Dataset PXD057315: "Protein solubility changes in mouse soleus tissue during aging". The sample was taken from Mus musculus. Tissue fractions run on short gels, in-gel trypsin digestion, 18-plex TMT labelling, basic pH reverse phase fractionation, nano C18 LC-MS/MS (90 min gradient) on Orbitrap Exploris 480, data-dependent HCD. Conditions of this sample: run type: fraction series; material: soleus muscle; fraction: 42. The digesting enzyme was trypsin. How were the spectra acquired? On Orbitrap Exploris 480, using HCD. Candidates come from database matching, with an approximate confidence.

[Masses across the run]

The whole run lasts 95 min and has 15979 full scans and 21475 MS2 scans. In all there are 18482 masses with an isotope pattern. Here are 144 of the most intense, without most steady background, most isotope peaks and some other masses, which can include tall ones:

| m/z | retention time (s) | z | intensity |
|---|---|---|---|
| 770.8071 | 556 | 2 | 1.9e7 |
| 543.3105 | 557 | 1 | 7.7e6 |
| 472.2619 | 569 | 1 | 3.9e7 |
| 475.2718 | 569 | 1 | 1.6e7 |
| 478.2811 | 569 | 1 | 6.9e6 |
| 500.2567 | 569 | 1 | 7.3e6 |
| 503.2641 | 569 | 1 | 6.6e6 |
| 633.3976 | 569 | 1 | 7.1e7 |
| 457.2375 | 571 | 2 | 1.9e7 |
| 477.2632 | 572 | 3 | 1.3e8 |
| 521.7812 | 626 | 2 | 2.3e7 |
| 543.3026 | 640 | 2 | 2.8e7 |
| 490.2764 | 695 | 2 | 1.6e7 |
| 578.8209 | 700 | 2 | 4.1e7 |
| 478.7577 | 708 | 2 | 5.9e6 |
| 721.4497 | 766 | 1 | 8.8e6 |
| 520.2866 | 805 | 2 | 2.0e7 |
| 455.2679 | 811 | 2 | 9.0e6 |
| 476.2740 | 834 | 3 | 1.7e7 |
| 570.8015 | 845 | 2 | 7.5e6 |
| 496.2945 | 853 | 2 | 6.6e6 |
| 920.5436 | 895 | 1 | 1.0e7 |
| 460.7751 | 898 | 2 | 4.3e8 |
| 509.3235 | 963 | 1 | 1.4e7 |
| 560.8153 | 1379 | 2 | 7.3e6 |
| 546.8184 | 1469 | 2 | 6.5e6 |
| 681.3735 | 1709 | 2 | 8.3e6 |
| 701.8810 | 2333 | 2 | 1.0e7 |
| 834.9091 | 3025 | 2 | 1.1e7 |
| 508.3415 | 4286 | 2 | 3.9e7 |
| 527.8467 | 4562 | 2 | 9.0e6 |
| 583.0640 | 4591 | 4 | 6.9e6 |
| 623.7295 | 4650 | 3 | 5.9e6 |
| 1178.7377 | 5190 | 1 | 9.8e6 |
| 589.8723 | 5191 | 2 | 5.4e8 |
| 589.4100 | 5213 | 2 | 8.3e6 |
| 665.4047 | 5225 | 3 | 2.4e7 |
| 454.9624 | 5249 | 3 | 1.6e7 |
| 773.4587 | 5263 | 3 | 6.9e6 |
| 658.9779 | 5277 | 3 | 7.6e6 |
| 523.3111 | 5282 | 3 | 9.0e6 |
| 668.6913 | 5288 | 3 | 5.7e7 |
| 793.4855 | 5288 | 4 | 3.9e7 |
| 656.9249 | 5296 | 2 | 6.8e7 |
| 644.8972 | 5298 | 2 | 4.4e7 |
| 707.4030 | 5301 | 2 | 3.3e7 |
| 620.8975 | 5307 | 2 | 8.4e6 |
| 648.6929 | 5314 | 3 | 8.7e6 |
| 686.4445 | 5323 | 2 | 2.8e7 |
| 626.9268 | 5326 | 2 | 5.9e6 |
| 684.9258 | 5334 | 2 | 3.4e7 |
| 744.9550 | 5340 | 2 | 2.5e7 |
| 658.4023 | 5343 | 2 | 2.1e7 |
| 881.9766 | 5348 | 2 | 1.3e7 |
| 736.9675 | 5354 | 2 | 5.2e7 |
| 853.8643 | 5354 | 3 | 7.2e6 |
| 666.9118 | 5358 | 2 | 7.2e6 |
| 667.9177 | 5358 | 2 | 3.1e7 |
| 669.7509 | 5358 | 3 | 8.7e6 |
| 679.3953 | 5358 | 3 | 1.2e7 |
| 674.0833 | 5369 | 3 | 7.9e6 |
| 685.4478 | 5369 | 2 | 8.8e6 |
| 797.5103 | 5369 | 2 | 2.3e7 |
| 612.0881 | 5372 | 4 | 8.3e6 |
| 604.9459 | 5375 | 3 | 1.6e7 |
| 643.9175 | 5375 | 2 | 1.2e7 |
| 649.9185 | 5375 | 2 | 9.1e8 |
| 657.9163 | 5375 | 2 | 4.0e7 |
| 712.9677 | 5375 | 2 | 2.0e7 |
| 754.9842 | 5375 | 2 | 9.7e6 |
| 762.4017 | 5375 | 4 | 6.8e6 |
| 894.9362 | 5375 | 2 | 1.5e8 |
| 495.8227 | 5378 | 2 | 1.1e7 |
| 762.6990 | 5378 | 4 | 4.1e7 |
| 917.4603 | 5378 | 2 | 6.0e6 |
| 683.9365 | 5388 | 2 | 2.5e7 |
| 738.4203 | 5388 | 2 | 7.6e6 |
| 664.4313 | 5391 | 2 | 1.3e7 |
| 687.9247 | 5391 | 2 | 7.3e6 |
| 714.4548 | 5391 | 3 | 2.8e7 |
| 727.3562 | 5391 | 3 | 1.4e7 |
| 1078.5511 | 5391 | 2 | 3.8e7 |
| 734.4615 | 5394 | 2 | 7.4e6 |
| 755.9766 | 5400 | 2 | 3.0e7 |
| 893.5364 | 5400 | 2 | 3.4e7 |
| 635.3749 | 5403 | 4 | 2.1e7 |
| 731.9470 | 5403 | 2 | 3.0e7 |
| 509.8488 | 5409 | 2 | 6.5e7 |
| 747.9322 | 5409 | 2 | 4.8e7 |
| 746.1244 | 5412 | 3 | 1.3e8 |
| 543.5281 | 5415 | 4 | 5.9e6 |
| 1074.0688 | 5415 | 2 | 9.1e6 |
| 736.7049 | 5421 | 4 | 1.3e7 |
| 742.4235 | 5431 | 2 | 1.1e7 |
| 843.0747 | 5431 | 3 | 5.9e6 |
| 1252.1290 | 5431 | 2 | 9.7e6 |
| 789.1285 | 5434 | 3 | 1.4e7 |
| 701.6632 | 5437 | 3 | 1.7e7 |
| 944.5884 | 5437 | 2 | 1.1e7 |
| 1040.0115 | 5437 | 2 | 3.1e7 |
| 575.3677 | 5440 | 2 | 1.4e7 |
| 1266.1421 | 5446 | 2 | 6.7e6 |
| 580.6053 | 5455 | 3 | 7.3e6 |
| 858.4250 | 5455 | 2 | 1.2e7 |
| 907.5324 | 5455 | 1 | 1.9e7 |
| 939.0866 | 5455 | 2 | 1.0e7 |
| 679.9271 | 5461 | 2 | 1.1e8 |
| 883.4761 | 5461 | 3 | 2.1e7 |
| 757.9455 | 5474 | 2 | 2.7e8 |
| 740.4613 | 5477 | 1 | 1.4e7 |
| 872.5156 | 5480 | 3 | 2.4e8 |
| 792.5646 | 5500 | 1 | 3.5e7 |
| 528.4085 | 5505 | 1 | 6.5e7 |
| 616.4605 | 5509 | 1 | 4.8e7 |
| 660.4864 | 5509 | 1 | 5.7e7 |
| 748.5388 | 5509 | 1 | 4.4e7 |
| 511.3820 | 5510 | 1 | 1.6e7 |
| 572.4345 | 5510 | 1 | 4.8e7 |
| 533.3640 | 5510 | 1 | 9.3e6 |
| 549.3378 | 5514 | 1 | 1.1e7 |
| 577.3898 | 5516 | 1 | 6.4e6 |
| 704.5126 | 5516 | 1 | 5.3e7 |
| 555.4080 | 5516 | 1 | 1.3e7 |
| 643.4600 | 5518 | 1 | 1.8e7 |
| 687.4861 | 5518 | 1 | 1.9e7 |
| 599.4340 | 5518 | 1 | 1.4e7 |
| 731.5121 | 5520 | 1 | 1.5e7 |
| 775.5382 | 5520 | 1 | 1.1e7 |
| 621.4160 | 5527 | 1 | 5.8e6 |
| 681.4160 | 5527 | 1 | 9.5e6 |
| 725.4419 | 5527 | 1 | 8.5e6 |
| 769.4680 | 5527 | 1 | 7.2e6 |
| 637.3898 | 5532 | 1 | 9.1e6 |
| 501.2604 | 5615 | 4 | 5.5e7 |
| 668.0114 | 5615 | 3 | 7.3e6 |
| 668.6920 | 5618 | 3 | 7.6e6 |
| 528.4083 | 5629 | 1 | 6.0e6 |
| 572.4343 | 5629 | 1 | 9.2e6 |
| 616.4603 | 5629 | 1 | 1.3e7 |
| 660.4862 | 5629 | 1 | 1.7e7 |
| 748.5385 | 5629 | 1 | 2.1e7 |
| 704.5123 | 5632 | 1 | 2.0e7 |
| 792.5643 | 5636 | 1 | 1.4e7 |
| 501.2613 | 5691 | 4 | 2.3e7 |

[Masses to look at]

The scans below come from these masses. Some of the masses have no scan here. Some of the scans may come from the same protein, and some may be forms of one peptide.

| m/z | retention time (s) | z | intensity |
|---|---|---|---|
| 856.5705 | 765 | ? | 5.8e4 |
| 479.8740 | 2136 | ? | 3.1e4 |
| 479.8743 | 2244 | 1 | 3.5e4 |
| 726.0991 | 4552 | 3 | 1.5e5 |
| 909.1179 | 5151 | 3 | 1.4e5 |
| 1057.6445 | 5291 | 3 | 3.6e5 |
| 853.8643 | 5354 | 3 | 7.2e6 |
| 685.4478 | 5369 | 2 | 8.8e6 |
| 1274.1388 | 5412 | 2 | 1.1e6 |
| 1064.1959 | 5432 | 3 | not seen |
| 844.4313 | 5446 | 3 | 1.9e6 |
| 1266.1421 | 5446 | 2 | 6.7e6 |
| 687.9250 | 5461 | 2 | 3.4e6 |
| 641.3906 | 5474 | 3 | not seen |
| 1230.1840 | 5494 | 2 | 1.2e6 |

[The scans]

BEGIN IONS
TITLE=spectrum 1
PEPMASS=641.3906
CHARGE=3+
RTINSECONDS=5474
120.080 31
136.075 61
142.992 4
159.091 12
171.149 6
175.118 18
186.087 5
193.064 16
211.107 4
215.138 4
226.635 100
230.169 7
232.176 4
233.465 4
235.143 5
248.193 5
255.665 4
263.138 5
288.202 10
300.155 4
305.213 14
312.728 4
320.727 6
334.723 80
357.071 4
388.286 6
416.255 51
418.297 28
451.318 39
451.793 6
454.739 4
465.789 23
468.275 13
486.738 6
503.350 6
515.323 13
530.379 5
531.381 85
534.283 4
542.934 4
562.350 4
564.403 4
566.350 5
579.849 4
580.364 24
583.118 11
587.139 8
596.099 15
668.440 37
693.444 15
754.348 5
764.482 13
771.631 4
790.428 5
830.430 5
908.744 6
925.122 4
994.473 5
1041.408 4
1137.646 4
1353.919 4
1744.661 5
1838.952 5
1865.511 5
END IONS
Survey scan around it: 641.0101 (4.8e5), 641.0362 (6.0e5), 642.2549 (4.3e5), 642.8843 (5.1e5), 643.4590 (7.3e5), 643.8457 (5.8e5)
Top hit: (+304.21)-IIHYVVEALEK(+304.21)
Match confidence: firm
Fragment matches:
* 136.075 = imm. Y
* 235.143 = int(YV-CO)
* 263.138 = int(YV)
* 300.155 = int(VEA)
* 305.213 = tag ion
* 334.723 = b3²⁺
* 416.255 = b4²⁺
* 418.297 = b1
* 451.318 = y1
* 465.789 = b5²⁺
* 515.323 = b6²⁺
* 531.381 = b2
* 562.350 = y2-H2O
* 579.849 = b7²⁺
* 580.364 = y2
* 668.440 = b3
* 693.444 = y3
* 764.482 = y4

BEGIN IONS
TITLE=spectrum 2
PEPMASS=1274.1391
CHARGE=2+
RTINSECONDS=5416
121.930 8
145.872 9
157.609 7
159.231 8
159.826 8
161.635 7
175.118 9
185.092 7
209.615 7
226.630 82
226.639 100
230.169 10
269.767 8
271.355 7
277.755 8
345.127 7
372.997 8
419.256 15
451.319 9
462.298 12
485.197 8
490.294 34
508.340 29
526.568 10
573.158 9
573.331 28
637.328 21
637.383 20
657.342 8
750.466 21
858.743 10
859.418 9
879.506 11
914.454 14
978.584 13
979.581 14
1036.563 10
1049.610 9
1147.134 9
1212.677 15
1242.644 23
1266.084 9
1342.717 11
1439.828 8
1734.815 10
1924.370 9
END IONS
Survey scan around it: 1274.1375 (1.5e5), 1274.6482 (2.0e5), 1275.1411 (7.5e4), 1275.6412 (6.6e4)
Top hit: (+304.21)-NAM(+15.99)PEDIDEYAVEIEGK(+304.21)
Match confidence: firm
Fragment matches:
* 419.256 = b1
* 451.319 = y1
* 462.298 = a2
* 490.294 = b2
* 508.340 = y2
* 573.331 = b3-CH4SO
* 637.328 = b3
* 637.383 = y3
* 750.466 = y4
* 879.506 = y5
* 914.454 = b6-CH4SO
* 978.584 = y6
* 979.581 = y6 M+1
* 1049.610 = y7
* 1212.677 = y8

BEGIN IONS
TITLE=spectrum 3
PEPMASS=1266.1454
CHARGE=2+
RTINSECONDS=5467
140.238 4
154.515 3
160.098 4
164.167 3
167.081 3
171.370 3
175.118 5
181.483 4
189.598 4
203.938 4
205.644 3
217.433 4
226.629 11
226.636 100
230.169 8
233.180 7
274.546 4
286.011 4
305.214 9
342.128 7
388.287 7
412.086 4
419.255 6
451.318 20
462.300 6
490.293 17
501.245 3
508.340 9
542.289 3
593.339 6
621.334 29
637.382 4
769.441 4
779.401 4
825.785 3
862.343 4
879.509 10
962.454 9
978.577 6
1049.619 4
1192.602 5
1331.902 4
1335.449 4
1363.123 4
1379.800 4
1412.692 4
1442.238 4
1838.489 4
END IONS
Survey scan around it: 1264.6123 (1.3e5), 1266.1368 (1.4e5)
Compared with scan 2, the neutral mass is about 15.99 Da lighter. Shared peaks include scan 2's b1, b2, y1, y2, y3, y5, y6 and y7. Moved by the same mass: that scan's b3 to 621.334.
Top hit: (+304.21)-NAMPEDIDEYAVEIEGK(+304.21)
Match confidence: firm
Fragment matches:
* 305.214 = tag ion
* 342.128 = int(PED)
* 419.255 = b1
* 451.318 = y1
* 462.300 = a2
* 490.293 = b2
* 508.340 = y2
* 593.339 = a3
* 621.334 = b3
* 637.382 = y3
* 879.509 = y5
* 962.454 = b6
* 978.577 = y6
* 1049.619 = y7

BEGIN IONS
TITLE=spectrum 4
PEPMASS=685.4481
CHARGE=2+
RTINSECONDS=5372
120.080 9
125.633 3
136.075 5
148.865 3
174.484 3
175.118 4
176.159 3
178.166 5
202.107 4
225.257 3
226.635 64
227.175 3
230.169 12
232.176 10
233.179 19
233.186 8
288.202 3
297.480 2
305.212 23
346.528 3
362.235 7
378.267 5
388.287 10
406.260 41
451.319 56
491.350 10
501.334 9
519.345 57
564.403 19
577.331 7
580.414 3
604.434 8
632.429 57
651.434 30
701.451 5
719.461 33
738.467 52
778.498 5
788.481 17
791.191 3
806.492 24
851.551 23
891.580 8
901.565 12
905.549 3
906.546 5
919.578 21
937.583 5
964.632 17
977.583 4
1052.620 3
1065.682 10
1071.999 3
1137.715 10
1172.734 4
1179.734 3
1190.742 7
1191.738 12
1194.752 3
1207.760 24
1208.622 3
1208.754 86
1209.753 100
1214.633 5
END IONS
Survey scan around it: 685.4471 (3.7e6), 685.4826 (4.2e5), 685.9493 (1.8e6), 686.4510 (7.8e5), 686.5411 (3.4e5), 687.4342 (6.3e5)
Top hit: (+304.21)-TLLSSLK(+304.21)
Match confidence: good
Fragment matches:
* 227.175 = int(LL)
* 305.212 = tag ion
* 378.267 = a1
* 406.260 = b1
* 451.319 = y1
* 491.350 = a2
* 501.334 = b2-H2O
* 519.345 = b2
* 564.403 = y2
* 604.434 = a3
* 632.429 = b3
* 651.434 = y3
* 701.451 = b4-H2O
* 719.461 = b4
* 738.467 = y4
* 778.498 = a5
* 788.481 = b5-H2O
* 806.492 = b5
* 851.551 = y5
* 891.580 = a6
* 901.565 = b6-H2O
* 919.578 = b6
* 964.632 = y6

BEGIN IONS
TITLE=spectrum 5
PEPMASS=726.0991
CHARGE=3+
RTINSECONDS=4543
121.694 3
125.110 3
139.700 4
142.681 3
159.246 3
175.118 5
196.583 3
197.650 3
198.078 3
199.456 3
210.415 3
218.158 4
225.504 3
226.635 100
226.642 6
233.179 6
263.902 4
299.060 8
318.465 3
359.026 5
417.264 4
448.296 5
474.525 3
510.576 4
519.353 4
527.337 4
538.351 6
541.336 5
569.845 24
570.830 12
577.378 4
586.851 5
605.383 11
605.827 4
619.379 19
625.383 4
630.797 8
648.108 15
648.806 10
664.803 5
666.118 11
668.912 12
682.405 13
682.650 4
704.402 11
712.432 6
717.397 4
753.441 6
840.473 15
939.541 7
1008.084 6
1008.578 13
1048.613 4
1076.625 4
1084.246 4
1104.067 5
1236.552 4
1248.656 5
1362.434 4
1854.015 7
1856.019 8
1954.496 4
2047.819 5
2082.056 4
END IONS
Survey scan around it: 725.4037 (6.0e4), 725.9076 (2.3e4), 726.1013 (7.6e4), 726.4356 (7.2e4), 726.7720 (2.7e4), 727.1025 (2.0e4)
Top hit: (+304.21)-K(+304.21)GTWGVVSAGSSK(+304.21)
Match confidence: firm
Fragment matches:
* 448.296 = b3²⁺
* 538.351 = y2
* 541.336 = b4²⁺
* 569.845 = b5²⁺
* 619.379 = b6²⁺
* 625.383 = y3
* 668.912 = b7²⁺
* 682.405 = y4
* 712.432 = b8²⁺
* 753.441 = y5
* 840.473 = y6
* 939.541 = y7

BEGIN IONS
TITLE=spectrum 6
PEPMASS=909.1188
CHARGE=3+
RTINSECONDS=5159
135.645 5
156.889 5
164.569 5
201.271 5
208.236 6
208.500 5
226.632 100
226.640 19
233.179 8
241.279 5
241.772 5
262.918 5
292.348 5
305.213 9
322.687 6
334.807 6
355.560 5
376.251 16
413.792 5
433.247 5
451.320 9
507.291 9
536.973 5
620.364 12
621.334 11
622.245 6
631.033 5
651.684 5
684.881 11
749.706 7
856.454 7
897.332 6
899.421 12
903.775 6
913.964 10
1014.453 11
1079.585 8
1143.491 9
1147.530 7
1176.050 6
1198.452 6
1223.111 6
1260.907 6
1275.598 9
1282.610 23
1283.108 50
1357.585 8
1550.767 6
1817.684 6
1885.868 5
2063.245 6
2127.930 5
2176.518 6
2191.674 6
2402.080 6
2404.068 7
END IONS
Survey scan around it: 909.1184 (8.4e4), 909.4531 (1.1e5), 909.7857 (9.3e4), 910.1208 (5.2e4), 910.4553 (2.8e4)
Top hit: (+304.21)-AMNYDDEVDETREVTTTK(+304.21)
Match confidence: firm
Fragment matches:
* 305.213 = tag ion
* 376.251 = b1
* 451.320 = y1
* 507.291 = b2
* 620.364 = y8²⁺
* 621.334 = b3
* 684.881 = y9²⁺
* 856.454 = y12²⁺
* 899.421 = b5
* 913.964 = y13²⁺
* 1014.453 = b6
* 1143.491 = b7
* 1357.585 = b9

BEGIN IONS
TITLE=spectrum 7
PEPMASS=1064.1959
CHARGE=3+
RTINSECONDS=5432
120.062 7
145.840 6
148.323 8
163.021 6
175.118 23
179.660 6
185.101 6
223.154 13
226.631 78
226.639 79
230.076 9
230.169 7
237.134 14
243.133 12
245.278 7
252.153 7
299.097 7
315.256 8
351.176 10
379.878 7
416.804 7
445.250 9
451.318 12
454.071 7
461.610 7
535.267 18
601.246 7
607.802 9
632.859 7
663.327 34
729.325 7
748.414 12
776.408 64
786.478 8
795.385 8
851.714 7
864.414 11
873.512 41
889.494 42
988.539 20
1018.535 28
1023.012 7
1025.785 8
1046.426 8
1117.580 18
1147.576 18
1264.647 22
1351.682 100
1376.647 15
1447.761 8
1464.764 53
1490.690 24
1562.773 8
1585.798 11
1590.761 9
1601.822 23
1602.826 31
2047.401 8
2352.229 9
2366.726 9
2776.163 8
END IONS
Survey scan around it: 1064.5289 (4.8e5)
Top hit: (+304.21)-DDQILEENDNVHISFEDSVATLQVR
Match confidence: firm
Fragment matches:
* 175.118 = y1
* 230.076 = int(ND)
* 237.134 = int(VH)
* 243.133 = int(LE)
* 351.176 = int(NVH)
* 535.267 = b2
* 663.327 = b3
* 748.414 = a4
* 776.408 = b4
* 786.478 = y7
* 873.512 = y8
* 889.494 = b5
* 988.539 = y9
* 1018.535 = b6
* 1117.580 = y10
* 1147.576 = b7
* 1264.647 = y11
* 1351.682 = y12
* 1376.647 = b9
* 1464.764 = y13
* 1490.690 = b10
* 1601.822 = y14
* 1602.826 = y14 M+1

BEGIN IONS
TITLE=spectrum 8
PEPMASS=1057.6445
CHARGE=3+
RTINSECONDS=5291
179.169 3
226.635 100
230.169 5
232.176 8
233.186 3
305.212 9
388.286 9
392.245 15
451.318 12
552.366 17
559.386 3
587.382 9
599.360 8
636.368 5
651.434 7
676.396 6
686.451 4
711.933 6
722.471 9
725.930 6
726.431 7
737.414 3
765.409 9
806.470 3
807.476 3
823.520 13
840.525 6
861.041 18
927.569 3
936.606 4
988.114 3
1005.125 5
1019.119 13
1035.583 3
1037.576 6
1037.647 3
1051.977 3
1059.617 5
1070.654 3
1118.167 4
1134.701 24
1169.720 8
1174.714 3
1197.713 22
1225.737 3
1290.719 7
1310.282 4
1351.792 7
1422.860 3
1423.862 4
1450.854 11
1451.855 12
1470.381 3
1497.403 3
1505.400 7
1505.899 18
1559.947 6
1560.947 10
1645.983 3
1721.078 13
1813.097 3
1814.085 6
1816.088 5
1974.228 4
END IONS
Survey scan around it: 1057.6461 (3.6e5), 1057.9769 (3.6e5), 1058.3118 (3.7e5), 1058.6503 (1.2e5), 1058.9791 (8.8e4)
Top hit: (+304.21)-SPFEK(+304.21)PGVPGK(+304.21)PTITAVTK(+304.21)
Match confidence: firm
Fragment matches:
* 305.212 = tag ion
* 392.245 = b1
* 451.318 = y1
* 552.366 = y2
* 587.382 = int(K(+304.21)PG)
* 599.360 = b5²⁺
* 636.368 = b3
* 651.434 = y3
* 676.396 = b7²⁺
* 686.451 = int(K(+304.21)PGV)
* 722.471 = y4
* 725.930 = b8²⁺
* 726.431 = b8²⁺ M+1
* 737.414 = a4
* 765.409 = b4
* 806.470 = int(PFEK(+304.21))
* 807.476 = int(PFEK(+304.21)) M+1
* 823.520 = y5
* 840.525 = int(PGVPGK(+304.21))
* 861.041 = y11²⁺
* 936.606 = y6
* 1019.119 = b11²⁺
* 1037.647 = y7
* 1051.977 = p-NH3³⁺
* 1118.167 = b13²⁺
* 1134.701 = y8
* 1169.720 = a5
* 1174.714 = b14²⁺
* 1197.713 = b5
* 1310.282 = b17²⁺
* 1351.792 = b7
* 1422.860 = a8
* 1423.862 = a8 M+1
* 1450.854 = b8
* 1451.855 = b8 M+1
* 1721.078 = y11
* 1974.228 = y14

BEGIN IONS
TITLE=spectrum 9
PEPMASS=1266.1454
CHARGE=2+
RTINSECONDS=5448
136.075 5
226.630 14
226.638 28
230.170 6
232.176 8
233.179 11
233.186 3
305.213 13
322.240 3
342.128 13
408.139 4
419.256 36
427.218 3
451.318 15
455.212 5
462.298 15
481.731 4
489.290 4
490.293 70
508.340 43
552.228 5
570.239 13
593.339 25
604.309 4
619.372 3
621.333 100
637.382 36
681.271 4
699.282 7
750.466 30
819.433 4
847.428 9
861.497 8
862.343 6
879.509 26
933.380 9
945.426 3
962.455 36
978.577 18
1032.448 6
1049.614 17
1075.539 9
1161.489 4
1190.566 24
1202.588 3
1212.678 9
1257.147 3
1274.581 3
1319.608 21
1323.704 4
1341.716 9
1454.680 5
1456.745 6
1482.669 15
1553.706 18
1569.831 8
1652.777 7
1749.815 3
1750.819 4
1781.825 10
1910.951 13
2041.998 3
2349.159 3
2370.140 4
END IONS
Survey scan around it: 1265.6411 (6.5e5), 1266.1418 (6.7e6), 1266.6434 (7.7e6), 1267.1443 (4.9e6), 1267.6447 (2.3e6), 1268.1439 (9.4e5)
Same precursor as scan 3 and at about the same time. Recurring here: that scan's b3, b6, y1, y2, y3, y5, y6 and y7.
Top hit: (+304.21)-NAMPEDIDEYAVEIEGK(+304.21)
Match confidence: firm
Fragment matches:
* 136.075 = imm. Y
* 305.213 = tag ion
* 342.128 = int(PED)
* 408.139 = int(DEY)
* 419.256 = b1
* 451.318 = y1
* 455.212 = int(PEDI)
* 462.298 = a2
* 490.293 = b2
* 508.340 = y2
* 570.239 = int(PEDID)
* 593.339 = a3
* 604.309 = b3-NH3
* 619.372 = y3-H2O
* 621.333 = b3
* 637.382 = y3
* 699.282 = int(PEDIDE)
* 750.466 = y4
* 819.433 = a5
* 847.428 = b5
* 861.497 = y5-H2O
* 879.509 = y5
* 945.426 = b6-NH3
* 962.455 = b6
* 978.577 = y6
* 1049.614 = y7
* 1075.539 = b7
* 1190.566 = b8
* 1212.678 = y8
* 1257.147 = p-H2O²⁺
* 1319.608 = b9
* 1323.704 = y9-H2O
* 1341.716 = y9
* 1454.680 = a10
* 1456.745 = y10
* 1482.669 = b10
* 1553.706 = b11
* 1569.831 = y11
* 1652.777 = b12
* 1781.825 = b13
* 1910.951 = y14
* 2041.998 = y15

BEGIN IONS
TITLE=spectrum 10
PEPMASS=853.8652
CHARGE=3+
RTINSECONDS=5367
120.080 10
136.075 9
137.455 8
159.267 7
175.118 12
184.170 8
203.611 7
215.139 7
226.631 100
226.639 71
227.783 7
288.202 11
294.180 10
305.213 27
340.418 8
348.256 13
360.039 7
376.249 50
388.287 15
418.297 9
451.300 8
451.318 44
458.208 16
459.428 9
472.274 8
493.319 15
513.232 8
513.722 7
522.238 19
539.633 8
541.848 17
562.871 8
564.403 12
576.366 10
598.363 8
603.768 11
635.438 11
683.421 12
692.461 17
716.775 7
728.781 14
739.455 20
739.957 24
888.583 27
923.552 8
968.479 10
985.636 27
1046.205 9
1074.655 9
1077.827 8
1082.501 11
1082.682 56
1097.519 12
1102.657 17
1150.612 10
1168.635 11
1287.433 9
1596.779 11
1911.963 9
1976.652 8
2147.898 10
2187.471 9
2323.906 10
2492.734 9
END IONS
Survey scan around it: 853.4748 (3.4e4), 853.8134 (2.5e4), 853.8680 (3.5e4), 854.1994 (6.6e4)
Top hit: (+304.21)-APPVFTQK(+304.21)PPPVGALK(+304.21)
Match confidence: firm
Fragment matches:
* 120.080 = imm. F
* 294.180 = int(PPV)
* 305.213 = tag ion
* 348.256 = a1
* 376.249 = b1
* 451.318 = y1
* 493.319 = y7²⁺
* 541.848 = y8²⁺
* 564.403 = y2
* 635.438 = y3
* 692.461 = y4
* 728.781 = y15³⁺
* 739.455 = b8²⁺
* 739.957 = b8²⁺ M+1
* 888.583 = y6
* 985.636 = y7
* 1082.682 = y8

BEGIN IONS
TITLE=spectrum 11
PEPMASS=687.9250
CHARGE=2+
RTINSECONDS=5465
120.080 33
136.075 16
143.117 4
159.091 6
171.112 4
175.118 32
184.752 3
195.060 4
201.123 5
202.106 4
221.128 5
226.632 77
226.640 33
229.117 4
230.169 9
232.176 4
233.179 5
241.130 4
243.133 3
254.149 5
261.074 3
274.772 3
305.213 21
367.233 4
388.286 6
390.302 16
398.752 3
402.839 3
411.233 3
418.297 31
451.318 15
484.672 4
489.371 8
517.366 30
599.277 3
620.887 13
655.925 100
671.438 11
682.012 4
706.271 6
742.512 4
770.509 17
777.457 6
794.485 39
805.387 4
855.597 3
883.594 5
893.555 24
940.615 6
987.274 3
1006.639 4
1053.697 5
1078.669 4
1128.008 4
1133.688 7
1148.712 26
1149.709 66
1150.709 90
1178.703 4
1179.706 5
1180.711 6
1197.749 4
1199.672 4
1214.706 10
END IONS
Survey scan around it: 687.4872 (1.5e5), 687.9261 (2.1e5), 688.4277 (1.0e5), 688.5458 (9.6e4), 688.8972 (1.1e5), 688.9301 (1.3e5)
Top hit: (+304.21)-IVPGVIGLM(+15.99)R
Match confidence: firm
Fragment matches:
* 175.118 = y1
* 305.213 = tag ion
* 390.302 = a1
* 418.297 = b1
* 489.371 = a2
* 517.366 = b2
* 655.925 = p-CH4SO²⁺
* 671.438 = b4
* 742.512 = a5
* 770.509 = b5
* 794.485 = y8-CH4SO
* 855.597 = a6
* 883.594 = b6
* 893.555 = y9-CH4SO
* 940.615 = b7
* 1053.697 = b8

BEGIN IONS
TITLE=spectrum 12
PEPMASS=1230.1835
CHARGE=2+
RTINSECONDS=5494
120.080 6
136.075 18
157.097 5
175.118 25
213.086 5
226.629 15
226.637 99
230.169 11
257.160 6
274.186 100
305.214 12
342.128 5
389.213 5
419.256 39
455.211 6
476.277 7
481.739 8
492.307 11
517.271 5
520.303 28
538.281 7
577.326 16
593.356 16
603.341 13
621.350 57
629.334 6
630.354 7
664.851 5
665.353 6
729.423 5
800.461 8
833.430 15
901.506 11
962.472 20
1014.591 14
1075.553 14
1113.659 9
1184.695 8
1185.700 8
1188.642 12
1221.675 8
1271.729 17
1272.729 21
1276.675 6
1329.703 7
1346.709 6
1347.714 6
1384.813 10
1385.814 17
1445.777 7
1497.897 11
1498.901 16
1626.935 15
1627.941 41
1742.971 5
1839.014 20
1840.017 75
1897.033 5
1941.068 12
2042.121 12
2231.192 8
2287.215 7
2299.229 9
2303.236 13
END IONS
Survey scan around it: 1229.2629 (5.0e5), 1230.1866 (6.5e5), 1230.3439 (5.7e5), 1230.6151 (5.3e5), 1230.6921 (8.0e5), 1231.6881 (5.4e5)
Top hit: (+304.21)-NTTPDELLSAVLTAVLQDVR
Match confidence: firm
Fragment matches:
* 175.118 = y1
* 213.086 = int(PD)
* 257.160 = y2-NH3
* 274.186 = y2
* 305.214 = tag ion
* 342.128 = int(PDE)
* 389.213 = y3
* 419.256 = b1
* 455.211 = int(PDEL)
* 492.307 = a2
* 517.271 = y4
* 520.303 = b2
* 593.356 = a3
* 603.341 = b3-H2O
* 621.350 = b3
* 630.354 = y5
* 729.423 = y6
* 800.461 = y7
* 833.430 = b5
* 901.506 = y8
* 962.472 = b6
* 1014.591 = y9
* 1075.553 = b7
* 1113.659 = y10
* 1184.695 = y11
* 1185.700 = y11 M+1
* 1188.642 = b8
* 1221.675 = p-NH3²⁺
* 1271.729 = y12
* 1272.729 = y12 M+1
* 1346.709 = b10
* 1347.714 = b10 M+1
* 1384.813 = y13
* 1445.777 = b11
* 1497.897 = y14
* 1498.901 = y14 M+1
* 1626.935 = y15
* 1839.014 = y17

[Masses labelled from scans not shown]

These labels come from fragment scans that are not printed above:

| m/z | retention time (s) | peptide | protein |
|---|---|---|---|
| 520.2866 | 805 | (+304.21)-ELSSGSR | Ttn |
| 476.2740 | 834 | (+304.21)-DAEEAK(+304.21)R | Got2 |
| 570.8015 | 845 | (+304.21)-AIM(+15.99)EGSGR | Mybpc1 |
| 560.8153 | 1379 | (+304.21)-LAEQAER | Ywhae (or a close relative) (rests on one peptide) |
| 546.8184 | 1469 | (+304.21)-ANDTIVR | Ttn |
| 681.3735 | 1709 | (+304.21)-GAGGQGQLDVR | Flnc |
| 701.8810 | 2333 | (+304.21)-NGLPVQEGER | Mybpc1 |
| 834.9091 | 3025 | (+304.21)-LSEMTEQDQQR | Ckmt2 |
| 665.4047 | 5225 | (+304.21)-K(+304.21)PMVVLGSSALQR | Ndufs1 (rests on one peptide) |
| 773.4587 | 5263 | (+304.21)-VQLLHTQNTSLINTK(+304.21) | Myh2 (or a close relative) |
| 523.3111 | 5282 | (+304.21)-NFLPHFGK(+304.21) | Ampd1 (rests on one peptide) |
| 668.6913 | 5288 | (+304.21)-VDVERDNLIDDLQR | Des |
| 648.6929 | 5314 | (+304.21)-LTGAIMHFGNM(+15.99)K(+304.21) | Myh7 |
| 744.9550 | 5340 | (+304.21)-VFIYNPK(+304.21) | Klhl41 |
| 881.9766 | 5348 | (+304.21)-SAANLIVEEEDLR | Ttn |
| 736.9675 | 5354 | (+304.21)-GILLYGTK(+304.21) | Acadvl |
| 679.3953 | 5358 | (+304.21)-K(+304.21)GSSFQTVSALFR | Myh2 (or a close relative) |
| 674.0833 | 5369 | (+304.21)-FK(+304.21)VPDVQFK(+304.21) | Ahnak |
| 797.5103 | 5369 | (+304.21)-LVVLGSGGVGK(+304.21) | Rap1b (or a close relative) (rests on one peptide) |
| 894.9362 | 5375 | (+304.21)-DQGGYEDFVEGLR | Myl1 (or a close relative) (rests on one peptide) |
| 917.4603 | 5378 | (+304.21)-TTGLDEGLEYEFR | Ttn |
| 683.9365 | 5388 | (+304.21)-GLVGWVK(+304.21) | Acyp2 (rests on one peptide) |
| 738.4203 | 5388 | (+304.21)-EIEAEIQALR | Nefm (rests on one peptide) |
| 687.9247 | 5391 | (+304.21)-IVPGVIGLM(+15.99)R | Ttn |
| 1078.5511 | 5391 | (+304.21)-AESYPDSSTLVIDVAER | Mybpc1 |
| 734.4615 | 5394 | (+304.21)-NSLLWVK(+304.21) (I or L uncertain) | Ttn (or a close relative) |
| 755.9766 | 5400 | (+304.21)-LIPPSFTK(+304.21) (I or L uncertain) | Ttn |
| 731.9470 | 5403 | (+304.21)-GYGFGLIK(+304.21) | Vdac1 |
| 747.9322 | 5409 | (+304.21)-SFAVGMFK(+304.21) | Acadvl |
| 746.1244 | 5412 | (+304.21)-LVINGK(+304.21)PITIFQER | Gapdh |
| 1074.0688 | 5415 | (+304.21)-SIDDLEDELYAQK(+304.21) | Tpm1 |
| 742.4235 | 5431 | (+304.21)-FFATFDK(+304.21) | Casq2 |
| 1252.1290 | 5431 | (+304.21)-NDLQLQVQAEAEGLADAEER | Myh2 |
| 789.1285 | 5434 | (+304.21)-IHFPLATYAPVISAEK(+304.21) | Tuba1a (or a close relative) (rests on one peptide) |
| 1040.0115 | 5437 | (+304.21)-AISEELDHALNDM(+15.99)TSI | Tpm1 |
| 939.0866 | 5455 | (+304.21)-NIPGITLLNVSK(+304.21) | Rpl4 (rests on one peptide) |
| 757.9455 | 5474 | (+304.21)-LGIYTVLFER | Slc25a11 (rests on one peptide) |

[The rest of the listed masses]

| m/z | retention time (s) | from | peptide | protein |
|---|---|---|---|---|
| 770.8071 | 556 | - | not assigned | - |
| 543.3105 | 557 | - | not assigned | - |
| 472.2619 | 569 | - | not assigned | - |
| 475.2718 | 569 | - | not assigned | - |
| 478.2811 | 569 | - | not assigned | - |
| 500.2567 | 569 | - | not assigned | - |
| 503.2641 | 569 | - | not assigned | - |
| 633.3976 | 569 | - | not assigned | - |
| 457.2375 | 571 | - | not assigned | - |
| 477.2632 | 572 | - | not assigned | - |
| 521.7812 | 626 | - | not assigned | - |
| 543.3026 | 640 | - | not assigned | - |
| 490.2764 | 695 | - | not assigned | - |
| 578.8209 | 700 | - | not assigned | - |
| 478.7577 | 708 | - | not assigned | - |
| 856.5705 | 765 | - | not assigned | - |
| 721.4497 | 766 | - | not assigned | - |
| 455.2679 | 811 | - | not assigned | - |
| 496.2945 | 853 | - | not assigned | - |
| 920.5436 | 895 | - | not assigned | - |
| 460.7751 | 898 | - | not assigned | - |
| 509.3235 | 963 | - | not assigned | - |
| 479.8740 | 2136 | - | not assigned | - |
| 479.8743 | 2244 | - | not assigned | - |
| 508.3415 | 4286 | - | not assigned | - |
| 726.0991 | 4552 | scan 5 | (+304.21)-K(+304.21)GTWGVVSAGSSK(+304.21) | Ttn |
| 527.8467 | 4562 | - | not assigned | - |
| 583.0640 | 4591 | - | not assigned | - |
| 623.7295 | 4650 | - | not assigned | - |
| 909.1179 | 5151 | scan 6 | (+304.21)-AMNYDDEVDETREVTTTK(+304.21) | Ttn |
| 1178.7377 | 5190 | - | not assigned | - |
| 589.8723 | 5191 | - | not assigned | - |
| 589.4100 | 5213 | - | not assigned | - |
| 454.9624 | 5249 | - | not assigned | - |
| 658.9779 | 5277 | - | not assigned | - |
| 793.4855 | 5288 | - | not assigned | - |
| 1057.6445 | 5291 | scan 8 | (+304.21)-SPFEK(+304.21)PGVPGK(+304.21)PTITAVTK(+304.21) | Ttn |
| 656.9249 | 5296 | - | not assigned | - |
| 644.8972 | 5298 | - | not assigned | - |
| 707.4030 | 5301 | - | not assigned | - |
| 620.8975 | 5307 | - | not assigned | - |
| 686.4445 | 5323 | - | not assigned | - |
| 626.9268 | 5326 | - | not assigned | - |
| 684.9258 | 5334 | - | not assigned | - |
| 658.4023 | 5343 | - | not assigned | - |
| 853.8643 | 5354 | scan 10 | (+304.21)-APPVFTQK(+304.21)PPPVGALK(+304.21) | Ttn |
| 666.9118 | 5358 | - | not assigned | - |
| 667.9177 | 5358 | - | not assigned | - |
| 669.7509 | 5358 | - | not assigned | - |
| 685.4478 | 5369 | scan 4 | (+304.21)-TLLSSLK(+304.21) | Ttn |
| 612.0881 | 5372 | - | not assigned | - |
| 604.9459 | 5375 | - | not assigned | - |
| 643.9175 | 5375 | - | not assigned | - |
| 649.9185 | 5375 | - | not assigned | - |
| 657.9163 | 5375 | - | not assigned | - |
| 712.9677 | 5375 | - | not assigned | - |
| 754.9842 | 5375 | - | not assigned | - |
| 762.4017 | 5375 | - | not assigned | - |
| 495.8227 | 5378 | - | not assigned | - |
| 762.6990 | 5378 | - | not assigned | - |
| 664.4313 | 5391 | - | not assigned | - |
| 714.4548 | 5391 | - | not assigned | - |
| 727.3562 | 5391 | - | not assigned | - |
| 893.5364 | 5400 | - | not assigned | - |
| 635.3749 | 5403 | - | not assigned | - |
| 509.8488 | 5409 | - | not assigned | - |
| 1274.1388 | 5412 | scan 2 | (+304.21)-NAM(+15.99)PEDIDEYAVEIEGK(+304.21) | Ttn |
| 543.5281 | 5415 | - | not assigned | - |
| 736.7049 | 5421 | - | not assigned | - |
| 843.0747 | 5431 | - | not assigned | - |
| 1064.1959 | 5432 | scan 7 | (+304.21)-DDQILEENDNVHISFEDSVATLQVR | Ttn |
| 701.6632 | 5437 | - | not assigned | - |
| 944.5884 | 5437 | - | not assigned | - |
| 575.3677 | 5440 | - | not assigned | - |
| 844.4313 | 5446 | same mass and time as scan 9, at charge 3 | (+304.21)-NAMPEDIDEYAVEIEGK(+304.21) | Ttn |
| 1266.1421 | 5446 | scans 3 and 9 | (+304.21)-NAMPEDIDEYAVEIEGK(+304.21) | Ttn |
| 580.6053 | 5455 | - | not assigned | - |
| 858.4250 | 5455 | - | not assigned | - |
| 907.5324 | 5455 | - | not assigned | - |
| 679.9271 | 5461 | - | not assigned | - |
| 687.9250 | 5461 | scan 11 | (+304.21)-IVPGVIGLM(+15.99)R | Ttn |
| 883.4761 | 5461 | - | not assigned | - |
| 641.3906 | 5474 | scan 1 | (+304.21)-IIHYVVEALEK(+304.21) | Ttn |
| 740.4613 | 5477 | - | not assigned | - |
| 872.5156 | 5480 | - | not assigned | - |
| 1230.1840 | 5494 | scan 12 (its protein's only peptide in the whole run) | (+304.21)-NTTPDELLSAVLTAVLQDVR | Acaa1a (rests on one peptide) |
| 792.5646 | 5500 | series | likely an ethoxylated polymer, one of a series with steps of C2H4O | - |
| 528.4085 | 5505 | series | likely an ethoxylated polymer, one of a series with steps of C2H4O | - |
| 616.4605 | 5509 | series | likely an ethoxylated polymer, one of a series with steps of C2H4O | - |
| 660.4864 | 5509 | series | likely an ethoxylated polymer, one of a series with steps of C2H4O | - |
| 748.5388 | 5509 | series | likely an ethoxylated polymer, one of a series with steps of C2H4O | - |
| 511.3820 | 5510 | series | likely an ethoxylated polymer, one of a series with steps of C2H4O | - |
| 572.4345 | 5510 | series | likely an ethoxylated polymer, one of a series with steps of C2H4O | - |
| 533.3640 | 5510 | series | likely an ethoxylated polymer, one of a series with steps of C2H4O | - |
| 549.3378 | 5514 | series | likely an ethoxylated polymer, one of a series with steps of C2H4O | - |
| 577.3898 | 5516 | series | likely an ethoxylated polymer, one of a series with steps of C2H4O | - |
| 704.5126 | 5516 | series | likely an ethoxylated polymer, one of a series with steps of C2H4O | - |
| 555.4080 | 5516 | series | likely an ethoxylated polymer, one of a series with steps of C2H4O | - |
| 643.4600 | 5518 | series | likely an ethoxylated polymer, one of a series with steps of C2H4O | - |
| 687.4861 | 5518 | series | likely an ethoxylated polymer, one of a series with steps of C2H4O | - |
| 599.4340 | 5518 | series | likely an ethoxylated polymer, one of a series with steps of C2H4O | - |
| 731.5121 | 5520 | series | likely an ethoxylated polymer, one of a series with steps of C2H4O | - |
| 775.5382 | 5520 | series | likely an ethoxylated polymer, one of a series with steps of C2H4O | - |
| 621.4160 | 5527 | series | likely an ethoxylated polymer, one of a series with steps of C2H4O | - |
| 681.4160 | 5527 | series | likely an ethoxylated polymer, one of a series with steps of C2H4O | - |
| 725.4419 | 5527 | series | likely an ethoxylated polymer, one of a series with steps of C2H4O | - |
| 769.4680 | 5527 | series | likely an ethoxylated polymer, one of a series with steps of C2H4O | - |
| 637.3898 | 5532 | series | likely an ethoxylated polymer, one of a series with steps of C2H4O | - |
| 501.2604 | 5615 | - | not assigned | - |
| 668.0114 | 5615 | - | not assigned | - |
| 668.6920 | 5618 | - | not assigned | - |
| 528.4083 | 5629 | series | likely an ethoxylated polymer, one of a series with steps of C2H4O | - |
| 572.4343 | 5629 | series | likely an ethoxylated polymer, one of a series with steps of C2H4O | - |
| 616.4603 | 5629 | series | likely an ethoxylated polymer, one of a series with steps of C2H4O | - |
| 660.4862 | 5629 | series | likely an ethoxylated polymer, one of a series with steps of C2H4O | - |
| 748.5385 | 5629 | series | likely an ethoxylated polymer, one of a series with steps of C2H4O | - |
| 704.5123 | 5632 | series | likely an ethoxylated polymer, one of a series with steps of C2H4O | - |
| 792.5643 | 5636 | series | likely an ethoxylated polymer, one of a series with steps of C2H4O | - |
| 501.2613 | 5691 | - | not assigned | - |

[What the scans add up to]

- Scans 1, 2, 3, 4, 5, 6, 7, 8, 9, 10 and 11: 9 peptides of Titin (Ttn, A2ASS6). These scans cover residues 5972-5996, 7344-7359, 13047-13056, 13157-13173, 16743-16749, 19437-19449, 28195-28205, 32609-32627 and 33010-33027 of its 35213 residues.